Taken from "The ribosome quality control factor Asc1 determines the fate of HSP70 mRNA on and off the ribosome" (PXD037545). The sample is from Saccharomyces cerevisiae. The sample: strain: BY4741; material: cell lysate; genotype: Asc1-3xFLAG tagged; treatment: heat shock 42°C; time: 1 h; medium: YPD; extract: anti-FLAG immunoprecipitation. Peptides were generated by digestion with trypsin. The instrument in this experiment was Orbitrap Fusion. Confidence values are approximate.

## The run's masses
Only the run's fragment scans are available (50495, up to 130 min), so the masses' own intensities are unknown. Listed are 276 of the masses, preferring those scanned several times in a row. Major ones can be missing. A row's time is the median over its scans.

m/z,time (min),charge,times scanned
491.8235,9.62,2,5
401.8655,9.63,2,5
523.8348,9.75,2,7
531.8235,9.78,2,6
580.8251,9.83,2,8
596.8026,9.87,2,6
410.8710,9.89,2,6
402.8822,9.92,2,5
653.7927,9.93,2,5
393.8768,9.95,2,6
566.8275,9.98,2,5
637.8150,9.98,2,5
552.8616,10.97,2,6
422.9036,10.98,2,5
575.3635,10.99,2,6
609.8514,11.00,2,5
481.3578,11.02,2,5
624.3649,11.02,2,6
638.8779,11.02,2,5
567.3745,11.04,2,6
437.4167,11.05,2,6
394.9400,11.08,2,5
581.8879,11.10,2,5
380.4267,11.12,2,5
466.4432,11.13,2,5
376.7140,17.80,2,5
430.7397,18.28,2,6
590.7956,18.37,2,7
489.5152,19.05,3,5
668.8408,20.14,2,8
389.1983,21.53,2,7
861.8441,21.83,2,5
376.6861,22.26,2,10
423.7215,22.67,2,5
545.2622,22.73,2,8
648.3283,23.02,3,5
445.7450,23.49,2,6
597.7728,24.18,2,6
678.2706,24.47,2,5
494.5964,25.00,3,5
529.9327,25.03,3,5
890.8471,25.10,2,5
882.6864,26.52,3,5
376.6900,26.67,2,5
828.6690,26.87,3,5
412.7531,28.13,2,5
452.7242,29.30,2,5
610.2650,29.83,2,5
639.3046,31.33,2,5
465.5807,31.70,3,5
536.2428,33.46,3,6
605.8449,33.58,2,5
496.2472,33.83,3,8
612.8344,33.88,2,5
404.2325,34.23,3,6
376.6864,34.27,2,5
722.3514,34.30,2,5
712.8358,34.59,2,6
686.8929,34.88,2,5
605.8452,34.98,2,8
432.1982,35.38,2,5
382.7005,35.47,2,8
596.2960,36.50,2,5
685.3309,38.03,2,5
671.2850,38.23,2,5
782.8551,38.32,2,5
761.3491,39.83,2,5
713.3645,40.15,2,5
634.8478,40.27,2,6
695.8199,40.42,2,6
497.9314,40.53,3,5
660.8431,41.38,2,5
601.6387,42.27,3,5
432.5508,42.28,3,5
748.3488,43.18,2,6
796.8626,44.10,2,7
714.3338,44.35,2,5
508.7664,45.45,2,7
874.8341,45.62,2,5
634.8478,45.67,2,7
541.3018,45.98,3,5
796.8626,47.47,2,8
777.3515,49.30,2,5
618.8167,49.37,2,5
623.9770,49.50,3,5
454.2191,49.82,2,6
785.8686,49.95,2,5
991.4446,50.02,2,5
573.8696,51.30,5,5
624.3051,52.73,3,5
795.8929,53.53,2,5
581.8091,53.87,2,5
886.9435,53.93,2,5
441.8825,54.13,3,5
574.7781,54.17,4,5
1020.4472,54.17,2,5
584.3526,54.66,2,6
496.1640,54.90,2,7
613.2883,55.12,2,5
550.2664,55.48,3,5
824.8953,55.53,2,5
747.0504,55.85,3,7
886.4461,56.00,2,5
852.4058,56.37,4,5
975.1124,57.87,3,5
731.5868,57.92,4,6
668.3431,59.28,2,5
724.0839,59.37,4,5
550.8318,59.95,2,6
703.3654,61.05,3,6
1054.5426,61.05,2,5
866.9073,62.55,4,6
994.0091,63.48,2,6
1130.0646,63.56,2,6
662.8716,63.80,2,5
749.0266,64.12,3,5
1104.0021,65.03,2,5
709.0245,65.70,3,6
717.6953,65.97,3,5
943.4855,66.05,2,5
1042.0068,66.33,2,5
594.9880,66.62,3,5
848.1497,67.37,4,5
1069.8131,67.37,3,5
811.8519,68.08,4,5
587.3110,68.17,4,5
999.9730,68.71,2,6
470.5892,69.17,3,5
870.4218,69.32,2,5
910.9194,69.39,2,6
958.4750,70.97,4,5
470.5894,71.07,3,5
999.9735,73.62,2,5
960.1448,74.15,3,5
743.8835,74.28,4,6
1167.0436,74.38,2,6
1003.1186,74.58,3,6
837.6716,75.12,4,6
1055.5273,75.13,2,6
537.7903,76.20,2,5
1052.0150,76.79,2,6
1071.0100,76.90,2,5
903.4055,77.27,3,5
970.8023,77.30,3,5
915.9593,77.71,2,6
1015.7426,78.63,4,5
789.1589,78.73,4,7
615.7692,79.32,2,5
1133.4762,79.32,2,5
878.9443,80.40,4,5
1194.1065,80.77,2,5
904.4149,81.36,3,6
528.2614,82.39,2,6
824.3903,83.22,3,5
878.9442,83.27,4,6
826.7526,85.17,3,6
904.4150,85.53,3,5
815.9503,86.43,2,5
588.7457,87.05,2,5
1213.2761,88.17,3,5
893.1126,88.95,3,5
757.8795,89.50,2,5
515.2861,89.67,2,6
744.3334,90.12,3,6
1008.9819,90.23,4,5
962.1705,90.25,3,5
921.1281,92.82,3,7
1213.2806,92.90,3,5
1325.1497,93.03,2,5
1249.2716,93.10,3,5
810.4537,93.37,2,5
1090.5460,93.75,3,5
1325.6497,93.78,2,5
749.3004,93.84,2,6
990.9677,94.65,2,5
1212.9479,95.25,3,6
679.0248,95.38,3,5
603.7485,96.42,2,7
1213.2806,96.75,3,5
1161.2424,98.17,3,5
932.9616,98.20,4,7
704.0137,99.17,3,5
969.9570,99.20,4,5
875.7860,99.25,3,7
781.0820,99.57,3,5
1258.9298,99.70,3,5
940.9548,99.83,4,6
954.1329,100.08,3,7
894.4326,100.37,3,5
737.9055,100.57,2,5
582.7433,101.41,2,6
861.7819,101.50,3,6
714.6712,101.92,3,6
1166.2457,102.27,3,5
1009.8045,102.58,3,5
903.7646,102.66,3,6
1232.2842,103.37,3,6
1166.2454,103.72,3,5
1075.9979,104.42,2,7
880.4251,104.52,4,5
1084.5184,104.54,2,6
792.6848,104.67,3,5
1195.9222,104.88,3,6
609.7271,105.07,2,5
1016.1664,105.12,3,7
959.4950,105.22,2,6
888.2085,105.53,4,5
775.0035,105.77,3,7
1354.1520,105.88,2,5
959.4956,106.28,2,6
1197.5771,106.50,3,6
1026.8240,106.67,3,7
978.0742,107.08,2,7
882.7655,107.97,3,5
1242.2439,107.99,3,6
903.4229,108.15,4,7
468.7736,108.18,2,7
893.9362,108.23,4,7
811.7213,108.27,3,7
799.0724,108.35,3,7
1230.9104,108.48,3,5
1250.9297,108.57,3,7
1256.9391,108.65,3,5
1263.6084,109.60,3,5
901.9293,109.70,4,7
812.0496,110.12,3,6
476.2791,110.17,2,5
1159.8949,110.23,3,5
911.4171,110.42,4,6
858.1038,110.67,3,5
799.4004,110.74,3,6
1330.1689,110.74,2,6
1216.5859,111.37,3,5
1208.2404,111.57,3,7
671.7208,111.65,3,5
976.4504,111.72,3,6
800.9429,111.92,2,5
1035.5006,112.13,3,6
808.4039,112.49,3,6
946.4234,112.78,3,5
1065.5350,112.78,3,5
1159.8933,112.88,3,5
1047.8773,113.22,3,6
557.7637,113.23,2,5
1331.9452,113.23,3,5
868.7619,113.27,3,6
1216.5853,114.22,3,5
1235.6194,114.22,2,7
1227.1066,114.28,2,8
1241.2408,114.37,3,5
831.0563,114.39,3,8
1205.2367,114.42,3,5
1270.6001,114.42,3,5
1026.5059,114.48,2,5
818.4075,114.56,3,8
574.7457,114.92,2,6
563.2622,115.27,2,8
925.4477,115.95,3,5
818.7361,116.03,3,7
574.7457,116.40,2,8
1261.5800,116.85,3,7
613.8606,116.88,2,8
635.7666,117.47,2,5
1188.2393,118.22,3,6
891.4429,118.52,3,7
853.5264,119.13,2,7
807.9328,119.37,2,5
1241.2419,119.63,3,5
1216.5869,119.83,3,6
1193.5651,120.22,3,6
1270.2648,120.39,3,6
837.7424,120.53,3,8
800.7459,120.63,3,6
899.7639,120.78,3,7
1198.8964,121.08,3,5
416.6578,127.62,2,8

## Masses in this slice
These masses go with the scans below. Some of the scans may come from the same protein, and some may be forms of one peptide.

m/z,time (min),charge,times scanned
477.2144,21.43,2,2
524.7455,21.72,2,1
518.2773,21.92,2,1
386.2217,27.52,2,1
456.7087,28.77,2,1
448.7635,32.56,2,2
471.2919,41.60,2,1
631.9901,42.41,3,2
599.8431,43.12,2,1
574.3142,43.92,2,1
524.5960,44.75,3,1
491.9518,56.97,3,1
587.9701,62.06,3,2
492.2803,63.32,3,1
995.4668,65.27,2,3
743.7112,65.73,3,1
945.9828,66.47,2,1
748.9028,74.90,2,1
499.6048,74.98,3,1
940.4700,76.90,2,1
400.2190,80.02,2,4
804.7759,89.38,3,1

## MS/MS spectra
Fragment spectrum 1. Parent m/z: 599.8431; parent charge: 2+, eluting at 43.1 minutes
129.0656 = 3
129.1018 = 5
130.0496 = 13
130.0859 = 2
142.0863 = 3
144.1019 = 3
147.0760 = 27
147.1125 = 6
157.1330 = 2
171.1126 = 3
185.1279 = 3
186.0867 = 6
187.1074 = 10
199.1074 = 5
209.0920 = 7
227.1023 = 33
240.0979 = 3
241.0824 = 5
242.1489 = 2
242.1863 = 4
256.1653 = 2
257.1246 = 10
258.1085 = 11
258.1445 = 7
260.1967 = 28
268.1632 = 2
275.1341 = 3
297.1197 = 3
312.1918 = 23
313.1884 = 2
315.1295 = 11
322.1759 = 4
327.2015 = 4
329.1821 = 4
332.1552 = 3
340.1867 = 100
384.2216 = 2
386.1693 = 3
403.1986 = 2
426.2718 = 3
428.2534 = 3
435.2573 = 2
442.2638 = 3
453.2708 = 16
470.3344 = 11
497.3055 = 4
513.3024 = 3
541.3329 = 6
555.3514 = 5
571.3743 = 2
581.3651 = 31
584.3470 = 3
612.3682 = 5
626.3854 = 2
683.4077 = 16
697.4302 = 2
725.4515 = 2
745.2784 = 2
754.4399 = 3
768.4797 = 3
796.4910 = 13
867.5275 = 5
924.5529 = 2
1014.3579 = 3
Proposed sequence: VAAK(+58.01)IAALAGQQ, likely, 75%; else something else, long shot, 25%
From: Large ribosomal subunit protein uL18 (RPL5, P26321), if the peptide is right
Fragment ions: 129.0656 is y1-H2O, 130.0496 is y1-NH3, 147.0760 is y1, 171.1126 is b2, 242.1489 is b3, 256.1653 is IAA internal, 257.1246 is y2-H2O, 258.1085 is y2-NH3, 275.1341 is y2, 313.1884 is ALAG internal, 315.1295 is y3-NH3, 327.2015 is AALA internal, 329.1821 is AAK(+58.01) internal, 332.1552 is y3, 386.1693 is y4-NH3, 428.2534 is b4, 442.2638 is AAK(+58.01)I internal, 541.3329 is b5, 612.3682 is b6, 683.4077 is b7, 796.4910 is b8, 867.5275 is b9, 924.5529 is b10

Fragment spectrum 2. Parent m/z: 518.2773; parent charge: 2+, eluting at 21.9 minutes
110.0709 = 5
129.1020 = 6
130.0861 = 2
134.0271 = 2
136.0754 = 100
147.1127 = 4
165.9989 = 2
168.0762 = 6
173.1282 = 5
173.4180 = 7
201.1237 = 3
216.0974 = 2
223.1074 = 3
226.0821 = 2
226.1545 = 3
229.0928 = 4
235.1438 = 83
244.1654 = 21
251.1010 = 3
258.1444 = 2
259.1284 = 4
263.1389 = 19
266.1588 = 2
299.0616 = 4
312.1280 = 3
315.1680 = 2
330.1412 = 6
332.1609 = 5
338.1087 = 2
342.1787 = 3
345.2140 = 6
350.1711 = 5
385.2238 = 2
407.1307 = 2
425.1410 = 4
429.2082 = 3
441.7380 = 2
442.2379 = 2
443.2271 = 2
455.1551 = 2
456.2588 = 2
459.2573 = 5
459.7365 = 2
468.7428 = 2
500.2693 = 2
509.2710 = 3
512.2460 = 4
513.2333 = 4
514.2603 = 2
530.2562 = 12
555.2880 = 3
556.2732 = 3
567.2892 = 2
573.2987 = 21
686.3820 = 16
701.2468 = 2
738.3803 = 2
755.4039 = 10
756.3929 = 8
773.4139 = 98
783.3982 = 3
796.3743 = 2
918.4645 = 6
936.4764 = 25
Proposed sequence: VYSINNTPK, near certain, 99%
From: Hydroxymethylpyrimidine/phosphomethylpyrimidine kinase THI20 (THI20, Q08224) (or a close relative)
Fragment ions: 129.1020 is y1-H2O, 130.0861 is y1-NH3, 136.0754 is imm Y, 147.1127 is y1, 173.1282 is SI-CO internal, 201.1237 is SI internal, 216.0974 is NT internal, 223.1074 is YS-CO internal, 226.1545 is y2-H2O, 229.0928 is NN internal, 235.1438 is a2, 244.1654 is y2, 251.1010 is YS internal, 263.1389 is b2, 312.1280 is NNT-H2O internal, 315.1680 is SIN internal, 330.1412 is NNT internal, 332.1609 is b3-H2O, 342.1787 is INN internal, 345.2140 is y3, 350.1711 is b3, 429.2082 is SINN internal, 443.2271 is INNT internal, 459.2573 is y4, 459.7365 is y8-H2O²⁺, 468.7428 is y8²⁺, 509.2710 is prec-H2O²⁺, 555.2880 is y5-H2O, 556.2732 is y5-NH3, 573.2987 is y5, 686.3820 is y6, 755.4039 is y7-H2O, 756.3929 is y7-NH3, 773.4139 is y7, 918.4645 is y8-H2O, 936.4764 is y8

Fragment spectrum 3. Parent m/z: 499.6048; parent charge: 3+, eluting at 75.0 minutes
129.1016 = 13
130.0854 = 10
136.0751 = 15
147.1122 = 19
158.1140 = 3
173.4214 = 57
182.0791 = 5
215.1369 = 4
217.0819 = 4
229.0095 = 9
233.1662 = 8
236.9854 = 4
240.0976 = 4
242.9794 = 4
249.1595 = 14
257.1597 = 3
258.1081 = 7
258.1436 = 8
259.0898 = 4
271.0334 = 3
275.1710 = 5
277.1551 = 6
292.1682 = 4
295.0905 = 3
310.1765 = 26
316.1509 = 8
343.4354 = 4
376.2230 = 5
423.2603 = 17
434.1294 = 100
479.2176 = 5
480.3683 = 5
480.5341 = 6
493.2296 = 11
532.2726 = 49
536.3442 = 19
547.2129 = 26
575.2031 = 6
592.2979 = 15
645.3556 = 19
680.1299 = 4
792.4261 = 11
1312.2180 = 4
Proposed sequence: YITDVLFLGAEQK, near certain, 99%
From: Hydroxymethylpyrimidine/phosphomethylpyrimidine kinase THI20 (THI20, Q08224)
Fragment ions: 129.1016 is y1-H2O, 130.0854 is y1-NH3, 136.0751 is imm Y, 147.1122 is y1, 240.0976 is GAE-H2O internal, 249.1595 is a2, 257.1597 is y2-H2O, 258.1081 is GAE internal, 258.1436 is y2-NH3, 275.1710 is y2, 277.1551 is b2, 316.1509 is TDV internal, 493.2296 is b4, 532.2726 is y5, 592.2979 is b5, 645.3556 is y6, 792.4261 is y7

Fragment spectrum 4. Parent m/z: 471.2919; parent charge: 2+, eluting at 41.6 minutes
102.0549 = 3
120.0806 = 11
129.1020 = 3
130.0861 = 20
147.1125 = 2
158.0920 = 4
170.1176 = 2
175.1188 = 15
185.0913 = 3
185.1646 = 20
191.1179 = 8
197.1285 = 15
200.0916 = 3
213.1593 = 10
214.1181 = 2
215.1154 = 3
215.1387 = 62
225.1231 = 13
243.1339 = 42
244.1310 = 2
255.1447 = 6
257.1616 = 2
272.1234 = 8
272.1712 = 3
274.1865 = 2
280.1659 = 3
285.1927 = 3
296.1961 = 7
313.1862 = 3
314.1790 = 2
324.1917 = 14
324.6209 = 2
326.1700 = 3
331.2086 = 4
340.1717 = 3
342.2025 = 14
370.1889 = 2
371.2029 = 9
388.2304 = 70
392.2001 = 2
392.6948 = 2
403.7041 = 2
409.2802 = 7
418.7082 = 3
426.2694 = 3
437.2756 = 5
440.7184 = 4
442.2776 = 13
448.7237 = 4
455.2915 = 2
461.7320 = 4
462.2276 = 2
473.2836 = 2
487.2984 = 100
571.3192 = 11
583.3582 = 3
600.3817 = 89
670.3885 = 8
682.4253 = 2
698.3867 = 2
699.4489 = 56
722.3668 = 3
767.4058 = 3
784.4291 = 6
Proposed sequence: ELVIVGGVR, near certain, 99%
From: Hydroxymethylpyrimidine/phosphomethylpyrimidine kinase THI20 (THI20, Q08224)
Fragment ions: 102.0549 is a1, 158.0920 is y1-NH3, 175.1188 is y1, 185.1646 is LV-CO internal, 213.1593 is LV internal, 214.1181 is VGG internal, 215.1387 is a2, 225.1231 is b2-H2O, 243.1339 is b2, 257.1616 is y2-NH3, 274.1865 is y2, 313.1862 is VGGV internal, 314.1790 is y3-NH3, 324.1917 is b3-H2O, 331.2086 is y3, 342.2025 is b3, 371.2029 is y4-NH3, 388.2304 is y4, 437.2756 is b4-H2O, 487.2984 is y5, 583.3582 is y6-NH3, 600.3817 is y6, 682.4253 is y7-NH3, 699.4489 is y7

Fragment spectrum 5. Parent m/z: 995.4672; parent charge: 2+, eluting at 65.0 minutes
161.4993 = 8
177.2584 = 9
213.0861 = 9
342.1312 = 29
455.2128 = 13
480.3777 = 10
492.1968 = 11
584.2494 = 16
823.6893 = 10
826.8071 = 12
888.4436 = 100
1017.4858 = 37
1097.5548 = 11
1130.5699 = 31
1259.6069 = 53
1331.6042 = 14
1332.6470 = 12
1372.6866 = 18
Proposed sequence: EFPDEIELEPSESAIER, very likely, 90%
From: Ribosome biogenesis protein TSR1 (TSR1, Q07381)
Fragment ions: 213.0861 is PD internal, 342.1312 is PDE internal, 455.2128 is PDEI internal, 888.4436 is y8, 1017.4858 is y9, 1130.5699 is y10, 1259.6069 is y11, 1372.6866 is y12

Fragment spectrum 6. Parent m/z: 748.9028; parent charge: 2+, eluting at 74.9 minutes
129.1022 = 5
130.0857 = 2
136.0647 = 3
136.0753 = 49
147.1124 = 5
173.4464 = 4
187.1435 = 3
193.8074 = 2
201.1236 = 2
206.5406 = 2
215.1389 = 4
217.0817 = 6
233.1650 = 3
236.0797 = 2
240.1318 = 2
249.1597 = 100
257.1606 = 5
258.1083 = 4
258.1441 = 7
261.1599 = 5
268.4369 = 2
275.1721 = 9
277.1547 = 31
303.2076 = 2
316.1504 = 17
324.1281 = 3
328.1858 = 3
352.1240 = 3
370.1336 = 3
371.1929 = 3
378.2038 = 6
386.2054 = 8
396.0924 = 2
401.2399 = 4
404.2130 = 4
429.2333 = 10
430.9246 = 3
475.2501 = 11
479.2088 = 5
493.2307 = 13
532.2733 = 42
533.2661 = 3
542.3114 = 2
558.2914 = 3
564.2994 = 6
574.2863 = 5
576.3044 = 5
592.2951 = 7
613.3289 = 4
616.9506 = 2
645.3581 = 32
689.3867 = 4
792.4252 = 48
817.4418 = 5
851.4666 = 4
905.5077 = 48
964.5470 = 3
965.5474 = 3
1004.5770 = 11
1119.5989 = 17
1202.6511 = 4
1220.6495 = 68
The same neutral mass as scan 3, in a different charge state and at about the same time. Recurring here: scan 3's b2, b4, b5, y1, y2, y5, y6 and y7.
Proposed sequence: YITDVLFLGAEQK, near certain, 99%
From: Hydroxymethylpyrimidine/phosphomethylpyrimidine kinase THI20 (THI20, Q08224)
Fragment ions: 129.1022 is y1-H2O, 130.0857 is y1-NH3, 136.0753 is imm Y, 147.1124 is y1, 187.1435 is IT-CO internal, 215.1389 is IT internal, 217.0817 is TD internal, 233.1650 is LF-CO internal, 249.1597 is a2, 257.1606 is y2-H2O, 258.1083 is EQ internal, 258.1441 is y2-NH3, 261.1599 is LF internal, 275.1721 is y2, 277.1547 is b2, 316.1504 is TDV internal, 328.1858 is DVL internal, 371.1929 is LGAE internal, 378.2038 is b3, 386.2054 is y3-H2O, 404.2130 is y3, 429.2333 is ITDV internal, 475.2501 is y4, 493.2307 is b4, 532.2733 is y5, 564.2994 is a5, 574.2863 is b5-H2O, 592.2951 is b5, 645.3581 is y6, 792.4252 is y7, 905.5077 is y8, 965.5474 is b8, 1004.5770 is y9, 1119.5989 is y10, 1202.6511 is y11-H2O, 1220.6495 is y11

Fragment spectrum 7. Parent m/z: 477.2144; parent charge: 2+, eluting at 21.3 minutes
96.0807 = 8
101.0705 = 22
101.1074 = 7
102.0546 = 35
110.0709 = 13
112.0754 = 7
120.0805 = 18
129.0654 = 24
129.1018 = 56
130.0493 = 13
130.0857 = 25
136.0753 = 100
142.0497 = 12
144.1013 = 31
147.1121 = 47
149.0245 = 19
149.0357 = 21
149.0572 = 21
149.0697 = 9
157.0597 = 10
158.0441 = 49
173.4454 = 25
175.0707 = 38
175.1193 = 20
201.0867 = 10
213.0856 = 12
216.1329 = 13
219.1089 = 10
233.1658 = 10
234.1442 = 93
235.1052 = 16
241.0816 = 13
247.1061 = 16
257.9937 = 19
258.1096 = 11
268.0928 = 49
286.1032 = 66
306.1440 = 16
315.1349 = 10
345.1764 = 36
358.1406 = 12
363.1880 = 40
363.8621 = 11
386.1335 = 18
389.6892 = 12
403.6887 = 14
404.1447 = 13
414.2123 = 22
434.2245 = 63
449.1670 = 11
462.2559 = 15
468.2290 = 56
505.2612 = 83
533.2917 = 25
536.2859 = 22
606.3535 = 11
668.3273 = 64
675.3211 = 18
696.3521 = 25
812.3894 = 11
Proposed sequence: (+27.99)-EQYAAESK, very likely, 90%
From: Large ribosomal subunit protein uL18 (RPL5, P26321)
Fragment ions: 101.0705 is imm Q, 101.1074 is imm K, 102.0546 is imm E, 129.1018 is y1-H2O, 130.0493 is a1, 130.0857 is y1-NH3, 136.0753 is imm Y, 147.1121 is y1, 158.0441 is b1, 201.0867 is AE internal, 216.1329 is y2-H2O, 234.1442 is y2, 258.1096 is a2, 268.0928 is b2-H2O, 286.1032 is b2, 306.1440 is YAA internal, 345.1764 is y3-H2O, 363.1880 is y3, 389.6892 is y7-H2O²⁺, 434.2245 is y4, 449.1670 is b3, 505.2612 is y5, 668.3273 is y6

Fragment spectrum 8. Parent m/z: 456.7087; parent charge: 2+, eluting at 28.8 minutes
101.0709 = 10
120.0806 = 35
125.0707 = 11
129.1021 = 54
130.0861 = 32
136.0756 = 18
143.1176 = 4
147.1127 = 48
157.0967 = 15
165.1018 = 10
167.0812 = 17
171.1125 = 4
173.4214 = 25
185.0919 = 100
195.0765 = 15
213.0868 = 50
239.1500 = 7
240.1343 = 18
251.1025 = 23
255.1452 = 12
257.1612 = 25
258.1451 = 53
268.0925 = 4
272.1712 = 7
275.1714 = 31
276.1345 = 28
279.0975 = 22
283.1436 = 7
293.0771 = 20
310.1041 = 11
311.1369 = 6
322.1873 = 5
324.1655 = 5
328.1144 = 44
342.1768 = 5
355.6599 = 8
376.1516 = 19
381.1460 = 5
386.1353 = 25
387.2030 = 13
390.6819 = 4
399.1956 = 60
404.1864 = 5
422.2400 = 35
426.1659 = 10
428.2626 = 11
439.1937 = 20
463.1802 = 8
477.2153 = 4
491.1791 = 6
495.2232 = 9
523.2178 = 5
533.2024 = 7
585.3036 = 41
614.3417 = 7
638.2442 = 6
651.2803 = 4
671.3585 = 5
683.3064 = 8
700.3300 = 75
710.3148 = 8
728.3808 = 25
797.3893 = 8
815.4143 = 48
Proposed sequence: DPDYFQK, near certain, 99%
From: Hydroxymethylpyrimidine/phosphomethylpyrimidine kinase THI20 (THI20, Q08224)
Fragment ions: 101.0709 is imm Q, 120.0806 is imm F, 129.1021 is y1-H2O, 130.0861 is y1-NH3, 136.0756 is imm Y, 147.1127 is y1, 185.0919 is a2, 195.0765 is b2-H2O, 213.0868 is b2, 251.1025 is DY-CO internal, 257.1612 is y2-H2O, 258.1451 is y2-NH3, 275.1714 is y2, 276.1345 is FQ internal, 279.0975 is DY internal, 283.1436 is YF-CO internal, 310.1041 is b3-H2O, 311.1369 is YF internal, 328.1144 is b3, 376.1516 is PDY internal, 390.6819 is y6-NH3²⁺, 399.1956 is y6²⁺, 422.2400 is y3, 426.1659 is DYF internal, 463.1802 is a4, 491.1791 is b4, 523.2178 is PDYF internal, 585.3036 is y4, 638.2442 is b5, 651.2803 is PDYFQ internal, 683.3064 is y5-NH3, 700.3300 is y5, 797.3893 is y6

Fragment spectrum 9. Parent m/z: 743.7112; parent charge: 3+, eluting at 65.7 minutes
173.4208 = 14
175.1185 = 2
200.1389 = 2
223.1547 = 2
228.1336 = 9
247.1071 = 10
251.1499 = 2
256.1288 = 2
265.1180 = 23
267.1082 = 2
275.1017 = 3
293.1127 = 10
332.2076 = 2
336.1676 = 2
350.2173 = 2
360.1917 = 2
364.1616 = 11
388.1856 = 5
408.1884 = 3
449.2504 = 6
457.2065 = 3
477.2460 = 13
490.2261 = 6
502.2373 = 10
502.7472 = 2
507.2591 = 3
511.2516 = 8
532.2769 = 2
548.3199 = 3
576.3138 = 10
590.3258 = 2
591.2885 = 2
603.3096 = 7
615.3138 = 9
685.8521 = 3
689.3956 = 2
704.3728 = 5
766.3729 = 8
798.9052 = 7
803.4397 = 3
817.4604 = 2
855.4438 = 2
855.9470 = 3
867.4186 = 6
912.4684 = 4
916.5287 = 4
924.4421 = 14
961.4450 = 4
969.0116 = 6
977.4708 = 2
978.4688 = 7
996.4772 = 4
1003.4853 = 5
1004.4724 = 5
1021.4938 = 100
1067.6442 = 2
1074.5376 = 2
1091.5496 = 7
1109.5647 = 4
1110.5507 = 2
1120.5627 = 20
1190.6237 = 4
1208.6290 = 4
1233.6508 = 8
Proposed sequence: NLPPPSPTLYEGTAAKEGETR via the M+1 peak, long shot, 30%; else DSALRFLLFGEAADIGGSSFR, long shot, 10%; else something else, toss-up, 60%
More than one peptide fits the precursor and some of the fragments.
From: Putative lipase YDL109C (YDL109C, Q12103), if the peptide is right
Fragment ions (best match): 175.1185 is y1, 200.1389 is a2, 228.1336 is b2, 360.1917 is y6²⁺, 388.1856 is y3-NH3, 912.4684 is b18²⁺

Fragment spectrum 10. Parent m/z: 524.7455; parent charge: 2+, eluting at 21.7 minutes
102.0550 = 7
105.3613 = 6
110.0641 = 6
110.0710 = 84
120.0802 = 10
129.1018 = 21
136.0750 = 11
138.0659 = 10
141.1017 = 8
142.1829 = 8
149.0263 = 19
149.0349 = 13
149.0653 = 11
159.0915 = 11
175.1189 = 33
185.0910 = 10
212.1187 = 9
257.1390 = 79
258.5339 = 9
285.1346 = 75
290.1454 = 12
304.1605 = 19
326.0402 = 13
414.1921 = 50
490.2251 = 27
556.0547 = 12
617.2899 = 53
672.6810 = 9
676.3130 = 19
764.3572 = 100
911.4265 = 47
Proposed sequence: HFFPSEER, near certain, 99%
From: Ribosome biogenesis protein TSR1 (TSR1, Q07381)
Fragment ions: 102.0550 is imm E, 110.0710 is imm H, 120.0802 is imm F, 175.1189 is y1, 185.0910 is PS internal, 257.1390 is a2, 285.1346 is b2, 304.1605 is y2, 414.1921 is b3-H2O, 617.2899 is y5, 764.3572 is y6, 911.4265 is y7

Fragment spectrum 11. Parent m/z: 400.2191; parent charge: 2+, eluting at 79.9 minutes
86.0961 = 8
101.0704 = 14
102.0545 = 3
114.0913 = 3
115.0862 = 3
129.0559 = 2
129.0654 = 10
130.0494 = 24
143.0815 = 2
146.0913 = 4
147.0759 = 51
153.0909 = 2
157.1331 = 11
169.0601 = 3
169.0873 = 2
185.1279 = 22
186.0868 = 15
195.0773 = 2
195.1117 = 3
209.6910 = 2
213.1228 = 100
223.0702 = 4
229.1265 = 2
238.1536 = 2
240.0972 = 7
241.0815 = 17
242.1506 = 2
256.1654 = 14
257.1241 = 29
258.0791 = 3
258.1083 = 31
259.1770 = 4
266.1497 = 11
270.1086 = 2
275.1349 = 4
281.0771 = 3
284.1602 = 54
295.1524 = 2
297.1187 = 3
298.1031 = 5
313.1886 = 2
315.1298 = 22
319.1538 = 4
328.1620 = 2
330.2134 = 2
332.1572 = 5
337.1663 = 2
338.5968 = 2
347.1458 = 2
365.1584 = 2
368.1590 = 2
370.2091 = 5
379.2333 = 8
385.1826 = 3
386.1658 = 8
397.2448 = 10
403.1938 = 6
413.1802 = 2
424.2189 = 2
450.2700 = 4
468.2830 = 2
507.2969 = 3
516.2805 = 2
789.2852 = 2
Proposed sequence: (+27.99)-IAALAGQQ, likely, 70%; else something else, long shot, 30%
From: Large ribosomal subunit protein uL18 (RPL5, P26321), if the peptide is right
Fragment ions: 86.0961 is imm L/I, 101.0704 is imm Q, 114.0913 is a1, 115.0862 is AA-CO internal, 129.0654 is y1-H2O, 130.0494 is y1-NH3, 143.0815 is AA internal, 147.0759 is y1, 185.1279 is a2, 186.0868 is GQ internal, 195.1117 is b2-H2O, 213.1228 is b2, 242.1506 is LAG internal, 256.1654 is a3, 257.1241 is y2-H2O, 258.1083 is y2-NH3, 266.1497 is b3-H2O, 275.1349 is y2, 284.1602 is b3, 313.1886 is ALAG internal, 315.1298 is y3-NH3, 332.1572 is y3, 370.2091 is LAGQ internal, 379.2333 is b4-H2O, 385.1826 is y4-H2O, 386.1658 is y4-NH3, 397.2448 is b4, 403.1938 is y4, 450.2700 is b5-H2O, 468.2830 is b5, 507.2969 is b6-H2O, 516.2805 is y5

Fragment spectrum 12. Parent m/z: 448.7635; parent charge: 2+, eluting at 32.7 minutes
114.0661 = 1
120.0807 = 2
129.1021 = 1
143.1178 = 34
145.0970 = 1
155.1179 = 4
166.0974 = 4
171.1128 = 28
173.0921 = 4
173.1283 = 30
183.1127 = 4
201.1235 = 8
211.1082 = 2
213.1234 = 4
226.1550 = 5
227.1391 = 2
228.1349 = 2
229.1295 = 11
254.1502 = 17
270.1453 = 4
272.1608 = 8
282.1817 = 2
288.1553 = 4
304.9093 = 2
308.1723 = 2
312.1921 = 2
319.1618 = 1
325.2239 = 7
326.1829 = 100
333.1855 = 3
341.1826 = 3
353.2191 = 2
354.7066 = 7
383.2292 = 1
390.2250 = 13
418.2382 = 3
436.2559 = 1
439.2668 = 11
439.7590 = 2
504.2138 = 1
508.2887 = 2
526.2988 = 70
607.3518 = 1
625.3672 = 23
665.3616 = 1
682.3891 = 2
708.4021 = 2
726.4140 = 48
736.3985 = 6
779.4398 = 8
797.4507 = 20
Proposed sequence: VATIIHDK, very likely, 85%; else something else, long shot, 15%
From: Putative lipase YDL109C (YDL109C, Q12103)
Fragment ions: 129.1021 is y1-H2O, 143.1178 is a2, 145.0970 is AT-CO internal, 171.1128 is b2, 173.0921 is AT internal, 254.1502 is b3-H2O, 272.1608 is b3, 354.7066 is y6-H2O²⁺, 390.2250 is y7-H2O²⁺, 439.7590 is prec-H2O²⁺, 607.3518 is y5-H2O, 625.3672 is y5, 708.4021 is y6-H2O, 726.4140 is y6, 779.4398 is y7-H2O, 797.4507 is y7

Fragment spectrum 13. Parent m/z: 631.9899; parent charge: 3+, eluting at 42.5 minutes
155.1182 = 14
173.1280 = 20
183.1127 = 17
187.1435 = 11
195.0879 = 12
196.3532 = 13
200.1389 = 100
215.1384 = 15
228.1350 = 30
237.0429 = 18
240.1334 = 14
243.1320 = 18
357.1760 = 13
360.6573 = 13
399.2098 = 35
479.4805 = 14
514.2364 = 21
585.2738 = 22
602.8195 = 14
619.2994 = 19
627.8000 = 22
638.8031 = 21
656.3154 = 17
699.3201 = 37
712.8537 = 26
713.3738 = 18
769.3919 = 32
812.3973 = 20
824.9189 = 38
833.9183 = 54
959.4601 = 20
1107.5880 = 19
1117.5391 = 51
Proposed sequence: NIELIGHGTFLNADHSR, near certain, 99%
From: Ribosome biogenesis protein TSR1 (TSR1, Q07381)
Fragment ions: 195.0879 is GH internal, 200.1389 is a2, 215.1384 is IE-CO internal, 228.1350 is b2, 243.1320 is IE internal, 357.1760 is b3, 399.2098 is y3, 514.2364 is y4, 585.2738 is y5, 619.2994 is y11-NH3²⁺, 627.8000 is y11²⁺, 656.3154 is y12²⁺, 699.3201 is y6, 712.8537 is y13²⁺, 769.3919 is y14²⁺, 812.3973 is y7, 824.9189 is y15-H2O²⁺, 833.9183 is y15²⁺, 959.4601 is y8, 1117.5391 is y10

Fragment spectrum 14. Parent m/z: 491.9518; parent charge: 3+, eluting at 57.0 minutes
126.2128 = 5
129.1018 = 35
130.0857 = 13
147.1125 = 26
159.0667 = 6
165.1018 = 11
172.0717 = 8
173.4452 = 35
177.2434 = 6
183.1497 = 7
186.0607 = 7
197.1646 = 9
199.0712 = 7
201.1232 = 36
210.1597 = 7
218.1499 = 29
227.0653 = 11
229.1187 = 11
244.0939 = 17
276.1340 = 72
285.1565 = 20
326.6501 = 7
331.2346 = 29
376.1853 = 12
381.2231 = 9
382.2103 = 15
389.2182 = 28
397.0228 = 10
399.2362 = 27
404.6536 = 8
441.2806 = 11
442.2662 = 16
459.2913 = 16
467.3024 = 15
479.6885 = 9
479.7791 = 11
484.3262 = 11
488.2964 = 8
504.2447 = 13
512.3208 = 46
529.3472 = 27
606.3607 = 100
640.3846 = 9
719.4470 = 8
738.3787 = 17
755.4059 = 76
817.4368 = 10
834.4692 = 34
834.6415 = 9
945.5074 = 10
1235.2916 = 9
Proposed sequence: KVNGLQDIFQIAK, near certain, 99%
From: Hydroxymethylpyrimidine/phosphomethylpyrimidine kinase THI20 (THI20, Q08224)
Fragment ions: 129.1018 is y1-H2O, 130.0857 is y1-NH3, 147.1125 is y1, 172.0717 is NG internal, 201.1232 is y2-NH3, 210.1597 is b2-H2O, 218.1499 is y2, 229.1187 is DI internal, 244.0939 is QD internal, 276.1340 is FQ internal, 285.1565 is NGL internal, 331.2346 is y3, 376.1853 is DIF internal, 381.2231 is b4-H2O, 382.2103 is b4-NH3, 389.2182 is IFQ internal, 399.2362 is b4, 441.2806 is y4-H2O, 442.2662 is y4-NH3, 459.2913 is y4, 484.3262 is a5, 504.2447 is QDIF internal, 512.3208 is b5, 606.3607 is y5, 640.3846 is b6, 719.4470 is y6, 738.3787 is b7-NH3, 755.4059 is b7, 817.4368 is y7-NH3, 834.4692 is y7, 945.5074 is y8-NH3

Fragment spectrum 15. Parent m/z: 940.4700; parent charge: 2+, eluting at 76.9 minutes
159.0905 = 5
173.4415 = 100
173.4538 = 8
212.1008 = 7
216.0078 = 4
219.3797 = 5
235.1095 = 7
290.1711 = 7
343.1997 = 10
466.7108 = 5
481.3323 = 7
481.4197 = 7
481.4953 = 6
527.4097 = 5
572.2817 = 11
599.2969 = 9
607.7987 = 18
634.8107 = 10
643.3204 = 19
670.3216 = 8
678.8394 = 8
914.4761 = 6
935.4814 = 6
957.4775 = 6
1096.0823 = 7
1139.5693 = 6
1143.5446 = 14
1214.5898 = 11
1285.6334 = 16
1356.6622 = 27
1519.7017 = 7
Proposed sequence: YGITHGLTNWAAAYATGL, very likely, 90%
From: Large ribosomal subunit protein uL18 (RPL5, P26321)
Fragment ions: 159.0905 is imm W, 235.1095 is AY internal, 290.1711 is y3, 343.1997 is y4-H2O, 572.2817 is b5, 599.2969 is b11-NH3²⁺, 607.7987 is b11²⁺, 634.8107 is b12-NH3²⁺, 643.3204 is b12²⁺, 670.3216 is b13-NH3²⁺, 678.8394 is b13²⁺, 957.4775 is b9, 1143.5446 is b10, 1214.5898 is b11, 1285.6334 is b12, 1356.6622 is b13

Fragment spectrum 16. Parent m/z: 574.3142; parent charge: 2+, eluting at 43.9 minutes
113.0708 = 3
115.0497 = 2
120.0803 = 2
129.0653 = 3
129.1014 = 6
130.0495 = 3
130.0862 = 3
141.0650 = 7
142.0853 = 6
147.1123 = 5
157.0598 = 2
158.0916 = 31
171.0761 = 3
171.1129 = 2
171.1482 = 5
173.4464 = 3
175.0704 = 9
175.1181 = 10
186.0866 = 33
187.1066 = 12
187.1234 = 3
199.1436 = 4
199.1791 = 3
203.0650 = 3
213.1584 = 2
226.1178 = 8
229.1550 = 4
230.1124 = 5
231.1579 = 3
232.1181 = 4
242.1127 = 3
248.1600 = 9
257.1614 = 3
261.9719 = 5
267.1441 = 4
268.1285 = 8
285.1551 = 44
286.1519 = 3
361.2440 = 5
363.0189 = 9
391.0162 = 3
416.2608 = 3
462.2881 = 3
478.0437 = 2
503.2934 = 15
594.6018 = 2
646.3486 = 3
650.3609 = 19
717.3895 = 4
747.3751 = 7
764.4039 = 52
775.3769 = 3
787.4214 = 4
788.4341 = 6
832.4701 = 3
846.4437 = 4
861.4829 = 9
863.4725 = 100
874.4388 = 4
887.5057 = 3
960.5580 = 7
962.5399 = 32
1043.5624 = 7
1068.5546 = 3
Proposed sequence: NAVVNFSLQR, near certain, 99%
From: Ribosome biogenesis protein TSR1 (TSR1, Q07381)
Fragment ions: 120.0803 is imm F, 158.0916 is a2, 171.1129 is AV internal, 171.1482 is VV-CO internal, 175.1181 is y1, 186.0866 is b2, 199.1436 is VV internal, 257.1614 is a3, 267.1441 is b3-H2O, 268.1285 is b3-NH3, 285.1551 is b3, 286.1519 is y2-NH3, 416.2608 is y3, 503.2934 is y4, 650.3609 is y5, 747.3751 is y6-NH3, 764.4039 is y6, 846.4437 is y7-NH3, 863.4725 is y7, 962.5399 is y8

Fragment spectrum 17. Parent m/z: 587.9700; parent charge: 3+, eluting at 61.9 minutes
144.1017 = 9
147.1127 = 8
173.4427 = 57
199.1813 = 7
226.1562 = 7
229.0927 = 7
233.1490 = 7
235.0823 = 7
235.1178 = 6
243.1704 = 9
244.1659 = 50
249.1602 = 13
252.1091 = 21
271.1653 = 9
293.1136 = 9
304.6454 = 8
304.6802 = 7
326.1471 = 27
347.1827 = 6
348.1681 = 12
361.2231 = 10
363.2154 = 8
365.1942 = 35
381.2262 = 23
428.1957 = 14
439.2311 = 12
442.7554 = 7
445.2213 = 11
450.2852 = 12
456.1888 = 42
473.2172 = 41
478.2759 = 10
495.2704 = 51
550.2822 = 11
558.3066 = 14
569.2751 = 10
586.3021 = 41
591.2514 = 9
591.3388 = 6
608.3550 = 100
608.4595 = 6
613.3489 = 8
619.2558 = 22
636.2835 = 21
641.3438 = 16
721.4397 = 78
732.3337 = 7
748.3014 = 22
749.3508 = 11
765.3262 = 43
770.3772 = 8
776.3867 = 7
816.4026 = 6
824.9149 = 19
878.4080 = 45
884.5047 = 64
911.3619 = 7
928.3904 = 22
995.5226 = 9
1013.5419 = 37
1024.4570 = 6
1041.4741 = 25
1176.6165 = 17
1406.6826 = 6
Proposed sequence: IPGGNFYEYLINHPK, near certain, 99%
From: Hydroxymethylpyrimidine/phosphomethylpyrimidine kinase THI20 (THI20, Q08224)
Fragment ions: 147.1127 is y1, 226.1562 is y2-H2O, 229.0927 is GGN internal, 235.1178 is HP internal, 244.1659 is y2, 252.1091 is NH internal, 293.1136 is YE internal, 304.6802 is y5²⁺, 326.1471 is PGGN internal, 361.2231 is y6²⁺, 363.2154 is y3-H2O, 365.1942 is INH internal, 381.2262 is y3, 439.2311 is b5, 442.7554 is y7²⁺, 473.2172 is PGGNF internal, 478.2759 is LINH internal, 495.2704 is y4, 550.2822 is y14³⁺, 558.3066 is a6, 569.2751 is b6-NH3, 586.3021 is b6, 608.3550 is y5, 636.2835 is PGGNFY internal, 721.4397 is y6, 732.3337 is b7-NH3, 776.3867 is y13²⁺, 816.4026 is y14-NH3²⁺, 824.9149 is y14²⁺, 878.4080 is b8, 884.5047 is y7, 1013.5419 is y8, 1024.4570 is b9-NH3, 1041.4741 is b9, 1176.6165 is y9

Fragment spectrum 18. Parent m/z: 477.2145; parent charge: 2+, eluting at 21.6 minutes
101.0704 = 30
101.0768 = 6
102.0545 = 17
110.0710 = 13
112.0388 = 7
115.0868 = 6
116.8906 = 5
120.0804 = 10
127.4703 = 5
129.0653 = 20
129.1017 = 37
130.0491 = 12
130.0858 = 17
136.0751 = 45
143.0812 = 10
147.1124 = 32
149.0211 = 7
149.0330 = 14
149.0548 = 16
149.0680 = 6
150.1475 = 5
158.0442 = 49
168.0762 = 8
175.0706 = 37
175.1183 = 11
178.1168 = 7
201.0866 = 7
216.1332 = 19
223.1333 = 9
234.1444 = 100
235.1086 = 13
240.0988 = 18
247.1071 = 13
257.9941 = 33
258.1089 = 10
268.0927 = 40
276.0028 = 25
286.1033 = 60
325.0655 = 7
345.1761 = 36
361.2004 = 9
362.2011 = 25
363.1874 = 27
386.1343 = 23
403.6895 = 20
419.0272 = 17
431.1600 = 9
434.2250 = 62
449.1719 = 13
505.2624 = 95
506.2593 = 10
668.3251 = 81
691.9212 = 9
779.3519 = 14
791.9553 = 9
Same precursor as scan 7 and at about the same time. Shared peaks include scan 7's b2, b3, y1, y2, y3, y4, y5 and y6.
Proposed sequence: (+27.99)-EQYAAESK, very likely, 90%
From: Large ribosomal subunit protein uL18 (RPL5, P26321)
Fragment ions: 101.0704 is imm Q, 102.0545 is imm E, 115.0868 is AA-CO internal, 129.1017 is y1-H2O, 130.0491 is a1, 130.0858 is y1-NH3, 136.0751 is imm Y, 143.0812 is AA internal, 147.1124 is y1, 158.0442 is b1, 201.0866 is AE internal, 216.1332 is y2-H2O, 234.1444 is y2, 235.1086 is YA internal, 258.1089 is a2, 268.0927 is b2-H2O, 286.1033 is b2, 345.1761 is y3-H2O, 363.1874 is y3, 431.1600 is b3-H2O, 434.2250 is y4, 449.1719 is b3, 505.2624 is y5, 668.3251 is y6, 779.3519 is y7-NH3

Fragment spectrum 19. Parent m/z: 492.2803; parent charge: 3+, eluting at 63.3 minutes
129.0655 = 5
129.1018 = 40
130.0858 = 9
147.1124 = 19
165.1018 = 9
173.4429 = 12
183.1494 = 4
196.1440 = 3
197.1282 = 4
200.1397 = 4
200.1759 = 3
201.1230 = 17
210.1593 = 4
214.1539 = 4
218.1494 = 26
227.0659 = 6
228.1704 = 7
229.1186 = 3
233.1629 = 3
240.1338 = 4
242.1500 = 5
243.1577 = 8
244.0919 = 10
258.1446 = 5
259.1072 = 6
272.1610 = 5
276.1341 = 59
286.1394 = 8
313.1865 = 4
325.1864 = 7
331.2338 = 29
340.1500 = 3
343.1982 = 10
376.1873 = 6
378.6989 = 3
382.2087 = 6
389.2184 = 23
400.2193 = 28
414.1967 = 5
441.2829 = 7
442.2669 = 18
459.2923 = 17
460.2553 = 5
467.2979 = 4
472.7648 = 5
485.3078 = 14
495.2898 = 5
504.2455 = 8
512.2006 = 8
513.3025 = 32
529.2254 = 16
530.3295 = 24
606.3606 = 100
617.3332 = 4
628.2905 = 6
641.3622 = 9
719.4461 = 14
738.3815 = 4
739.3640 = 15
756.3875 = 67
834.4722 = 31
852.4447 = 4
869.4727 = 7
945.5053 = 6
Against scan 14, this peptide measures about 0.99 Da heavier. Shared peaks include scan 14's y1, y2, y3, y4, y5, y6 and y7. Shifted by that mass: scan 14's b4 to 400.2193, b5 to 513.3025, b6 to 641.3622, b7 to 756.3875.
Proposed sequence: KVN(+0.98)GLQDIFQIAK, near certain, 99%
From: Hydroxymethylpyrimidine/phosphomethylpyrimidine kinase THI20 (THI20, Q08224)
Fragment ions: 129.1018 is y1-H2O, 130.0858 is y1-NH3, 147.1124 is y1, 200.1397 is y2-H2O, 200.1759 is a2, 201.1230 is y2-NH3, 210.1593 is b2-H2O, 214.1539 is LQ-CO internal, 218.1494 is y2, 228.1704 is b2, 229.1186 is DI internal, 242.1500 is LQ internal, 244.0919 is QD internal, 276.1341 is FQ internal, 286.1394 is N(+0.98)GL internal, 313.1865 is QIA internal, 325.1864 is b3-H2O, 331.2338 is y3, 343.1982 is b3, 376.1873 is DIF internal, 378.6989 is b7²⁺, 382.2087 is b4-H2O, 389.2184 is IFQ internal, 400.2193 is b4, 414.1967 is N(+0.98)GLQ internal, 441.2829 is y4-H2O, 442.2669 is y4-NH3, 459.2923 is y4, 460.2553 is FQIA internal, 472.7648 is y8-H2O²⁺, 485.3078 is a5, 495.2898 is b5-H2O, 504.2455 is QDIF internal, 513.3025 is b5, 606.3606 is y5, 641.3622 is b6, 719.4461 is y6, 738.3815 is b7-H2O, 739.3640 is b7-NH3, 756.3875 is b7, 834.4722 is y7, 852.4447 is b8-NH3, 869.4727 is b8, 945.5053 is y8-NH3

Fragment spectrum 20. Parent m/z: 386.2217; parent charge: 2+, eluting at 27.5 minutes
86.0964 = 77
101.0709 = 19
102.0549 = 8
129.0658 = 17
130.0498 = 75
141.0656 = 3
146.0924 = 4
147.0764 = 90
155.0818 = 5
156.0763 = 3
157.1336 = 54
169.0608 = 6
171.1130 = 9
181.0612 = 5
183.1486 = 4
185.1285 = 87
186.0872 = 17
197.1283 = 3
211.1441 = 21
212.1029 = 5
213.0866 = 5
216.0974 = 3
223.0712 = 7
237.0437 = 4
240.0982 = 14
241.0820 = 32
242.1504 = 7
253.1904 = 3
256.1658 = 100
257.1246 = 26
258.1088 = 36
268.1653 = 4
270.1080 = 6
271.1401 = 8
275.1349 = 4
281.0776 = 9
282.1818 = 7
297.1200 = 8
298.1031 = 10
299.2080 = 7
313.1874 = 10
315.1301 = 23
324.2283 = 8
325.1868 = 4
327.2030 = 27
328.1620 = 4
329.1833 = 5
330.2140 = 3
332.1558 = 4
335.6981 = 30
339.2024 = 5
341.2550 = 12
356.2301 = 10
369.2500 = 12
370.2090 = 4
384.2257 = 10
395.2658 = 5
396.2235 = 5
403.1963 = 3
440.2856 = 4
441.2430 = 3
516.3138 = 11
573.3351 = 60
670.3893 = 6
Proposed sequence: IAALAGQQ, near certain, 98%
From: Large ribosomal subunit protein uL18 (RPL5, P26321)
Fragment ions: 86.0964 is imm L/I, 101.0709 is imm Q, 129.0658 is y1-H2O, 130.0498 is y1-NH3, 147.0764 is y1, 157.1336 is a2, 185.1285 is b2, 186.0872 is GQ internal, 242.1504 is LAG internal, 256.1658 is b3, 257.1246 is y2-H2O, 258.1088 is y2-NH3, 275.1349 is y2, 313.1874 is ALAG internal, 315.1301 is y3-NH3, 327.2030 is AALA internal, 332.1558 is y3, 341.2550 is a4, 369.2500 is b4, 370.2090 is LAGQ internal, 403.1963 is y4, 440.2856 is b5

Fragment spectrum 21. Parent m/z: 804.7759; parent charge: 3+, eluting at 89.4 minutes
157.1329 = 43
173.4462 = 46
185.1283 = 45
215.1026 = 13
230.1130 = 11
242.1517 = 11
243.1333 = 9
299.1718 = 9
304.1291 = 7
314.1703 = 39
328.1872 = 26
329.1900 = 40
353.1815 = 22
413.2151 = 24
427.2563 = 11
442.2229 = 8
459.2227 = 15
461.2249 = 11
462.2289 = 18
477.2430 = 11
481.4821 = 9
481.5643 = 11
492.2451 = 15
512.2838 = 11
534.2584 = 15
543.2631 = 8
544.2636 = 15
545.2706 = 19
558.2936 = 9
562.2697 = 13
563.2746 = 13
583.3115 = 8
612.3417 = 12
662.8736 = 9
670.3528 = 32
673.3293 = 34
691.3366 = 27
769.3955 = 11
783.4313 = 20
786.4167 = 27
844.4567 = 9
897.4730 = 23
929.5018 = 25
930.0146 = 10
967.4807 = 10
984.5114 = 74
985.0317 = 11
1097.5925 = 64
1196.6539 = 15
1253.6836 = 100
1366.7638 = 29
Proposed sequence: ALELQGIASYIGVISNLSAVHEK, near certain, 99%
From: Ribosome biogenesis protein TSR1 (TSR1, Q07381)
Fragment ions: 157.1329 is a2, 185.1283 is b2, 242.1517 is LQ internal, 243.1333 is LE internal, 299.1718 is LQG internal, 314.1703 is b3, 413.2151 is y3, 427.2563 is b4, 512.2838 is y4, 583.3115 is y5, 612.3417 is b6, 670.3528 is y6, 783.4313 is y7, 844.4567 is y16²⁺, 897.4730 is y8, 929.5018 is y18²⁺, 967.4807 is y9-NH3, 984.5114 is y9, 985.0317 is y19-NH3²⁺, 1097.5925 is y10, 1196.6539 is y11, 1253.6836 is y12, 1366.7638 is y13

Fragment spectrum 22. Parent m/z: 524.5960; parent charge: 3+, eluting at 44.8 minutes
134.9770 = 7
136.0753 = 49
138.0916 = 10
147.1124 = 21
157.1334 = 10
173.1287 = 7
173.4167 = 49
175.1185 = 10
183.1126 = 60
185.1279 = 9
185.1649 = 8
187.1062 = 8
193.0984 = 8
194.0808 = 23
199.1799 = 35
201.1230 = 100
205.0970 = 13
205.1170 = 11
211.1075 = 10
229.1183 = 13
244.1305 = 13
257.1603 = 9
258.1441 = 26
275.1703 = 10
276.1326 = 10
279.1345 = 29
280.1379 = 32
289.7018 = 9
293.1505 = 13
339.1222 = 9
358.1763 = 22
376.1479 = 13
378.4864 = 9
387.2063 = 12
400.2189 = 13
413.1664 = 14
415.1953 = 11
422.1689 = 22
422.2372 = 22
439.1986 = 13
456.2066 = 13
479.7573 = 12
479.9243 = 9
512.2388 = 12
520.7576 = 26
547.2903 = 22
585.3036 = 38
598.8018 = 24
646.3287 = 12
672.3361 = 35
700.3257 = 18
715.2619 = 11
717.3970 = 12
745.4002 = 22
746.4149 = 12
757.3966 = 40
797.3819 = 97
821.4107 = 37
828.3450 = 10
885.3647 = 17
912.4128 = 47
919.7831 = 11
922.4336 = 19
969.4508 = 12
Against scan 8, this peptide measures about 659.36 Da heavier. Shared peaks include scan 8's y1, y2, y3, y4, y5 and y6.
Proposed sequence: EVFGVKDPDYFQK, near certain, 99%
From: Hydroxymethylpyrimidine/phosphomethylpyrimidine kinase THI20 (THI20, Q08224)
Fragment ions: 136.0753 is imm Y, 138.0916 is y2²⁺, 147.1124 is y1, 201.1230 is a2, 205.0970 is FG internal, 211.1075 is b2-H2O, 229.1183 is b2, 244.1305 is KD internal, 257.1603 is y2-H2O, 258.1441 is y2-NH3, 275.1703 is y2, 276.1326 is FQ internal, 293.1505 is y4²⁺, 358.1763 is b3-H2O, 376.1479 is PDY internal, 400.2189 is GVKD internal, 415.1953 is b4-H2O, 422.2372 is y3, 439.1986 is YFQ internal, 456.2066 is KDPD internal, 512.2388 is y8-NH3²⁺, 520.7576 is y8²⁺, 585.3036 is y4, 598.8018 is y10²⁺, 672.3361 is y11²⁺, 700.3257 is y5, 757.3966 is b7-H2O, 797.3819 is y6, 912.4128 is y7, 969.4508 is b9-H2O

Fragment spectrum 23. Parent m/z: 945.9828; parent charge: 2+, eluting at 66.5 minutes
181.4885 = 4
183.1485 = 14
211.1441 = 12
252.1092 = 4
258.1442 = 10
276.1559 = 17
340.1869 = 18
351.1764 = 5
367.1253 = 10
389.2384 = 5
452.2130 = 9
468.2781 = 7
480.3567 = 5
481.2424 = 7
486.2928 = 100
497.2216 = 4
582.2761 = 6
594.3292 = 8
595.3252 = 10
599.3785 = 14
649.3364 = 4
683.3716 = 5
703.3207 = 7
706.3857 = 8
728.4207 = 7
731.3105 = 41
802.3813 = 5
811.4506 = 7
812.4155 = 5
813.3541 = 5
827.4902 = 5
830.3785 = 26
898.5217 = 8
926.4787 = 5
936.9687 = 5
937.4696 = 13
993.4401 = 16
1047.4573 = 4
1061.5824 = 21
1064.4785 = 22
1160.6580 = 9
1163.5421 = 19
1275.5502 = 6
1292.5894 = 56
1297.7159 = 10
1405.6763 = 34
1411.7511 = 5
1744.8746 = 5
Proposed sequence: DN(-17.03)GPINHVYAVEIPLEK, likely, 70%; else something else, long shot, 30%
From: Hydroxymethylpyrimidine/phosphomethylpyrimidine kinase THI20 (THI20, Q08224), if the peptide is right
Fragment ions: 183.1485 is PI-CO internal, 211.1441 is PI internal, 252.1092 is NH internal, 258.1442 is y2-H2O, 276.1559 is y2, 340.1869 is EIP internal, 351.1764 is NHV internal, 367.1253 is b4, 389.2384 is y3, 468.2781 is y4-H2O, 486.2928 is y4, 497.2216 is b9²⁺, 582.2761 is b11²⁺, 599.3785 is y5, 706.3857 is y12²⁺, 728.4207 is y6, 731.3105 is b7, 802.3813 is a8, 811.4506 is y14²⁺, 813.3541 is b8-NH3, 827.4902 is y7, 830.3785 is b8, 898.5217 is y8, 936.9687 is prec-H2O²⁺, 937.4696 is prec-NH3²⁺, 993.4401 is b9, 1047.4573 is b10-NH3, 1061.5824 is y9, 1064.4785 is b10, 1160.6580 is y10, 1163.5421 is b11, 1275.5502 is b12-NH3, 1292.5894 is b12, 1297.7159 is y11, 1405.6763 is b13, 1411.7511 is y12, 1744.8746 is b16

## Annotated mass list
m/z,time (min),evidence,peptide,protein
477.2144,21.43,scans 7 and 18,(+27.99)-EQYAAESK,RPL5
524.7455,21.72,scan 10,HFFPSEER,TSR1
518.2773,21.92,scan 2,VYSINNTPK,THI20 (or a close relative)
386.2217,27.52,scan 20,IAALAGQQ,RPL5
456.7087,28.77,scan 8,DPDYFQK,THI20
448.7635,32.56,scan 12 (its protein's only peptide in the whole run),VATIIHDK,YDL109C (rests on one peptide)
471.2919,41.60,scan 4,ELVIVGGVR,THI20
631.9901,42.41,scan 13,NIELIGHGTFLNADHSR,TSR1
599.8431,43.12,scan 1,VAAK(+58.01)IAALAGQQ (uncertain),"RPL5, if the peptide is right"
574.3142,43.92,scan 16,NAVVNFSLQR,TSR1
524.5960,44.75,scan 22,EVFGVKDPDYFQK,THI20
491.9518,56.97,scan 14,KVNGLQDIFQIAK,THI20
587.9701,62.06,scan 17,IPGGNFYEYLINHPK,THI20
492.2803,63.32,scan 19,KVN(+0.98)GLQDIFQIAK,THI20
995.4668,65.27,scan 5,EFPDEIELEPSESAIER,TSR1
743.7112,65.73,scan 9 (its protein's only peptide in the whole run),NLPPPSPTLYEGTAAKEGETR via the M+1 peak (only a guess),"YDL109C, if the peptide is right (rests on one peptide)"
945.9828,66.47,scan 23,DN(-17.03)GPINHVYAVEIPLEK (uncertain),"THI20, if the peptide is right"
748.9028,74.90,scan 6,YITDVLFLGAEQK,THI20
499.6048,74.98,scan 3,YITDVLFLGAEQK,THI20
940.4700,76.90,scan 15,YGITHGLTNWAAAYATGL,RPL5
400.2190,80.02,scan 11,(+27.99)-IAALAGQQ (uncertain),"RPL5, if the peptide is right"
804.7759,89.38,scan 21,ALELQGIASYIGVISNLSAVHEK,TSR1

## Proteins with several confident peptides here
- Scans 2, 3, 4, 6, 8, 14, 17, 19 and 22: 7 peptides of Hydroxymethylpyrimidine/phosphomethylpyrimidine kinase THI20 (THI20, Q08224). These scans cover residues 69-77, 173-185, 212-224, 328-342, 403-411 and 423-435 of its 551 residues. 1 of the peptides could also come from a close relative. Scan 23 may belong here too.
- Scans 5, 10, 13, 16 and 21: 5 peptides of Ribosome biogenesis protein TSR1 (TSR1, Q07381). These scans cover residues 179-201, 218-225, 481-497, 591-600 and 679-695 of its 788 residues.
- Scans 7, 15, 18 and 20: 3 peptides of Large ribosomal subunit protein uL18 (RPL5, P26321). These scans cover residues 86-103, 263-270 and 290-297 of its 297 residues. Scans 1 and 11 may belong here too.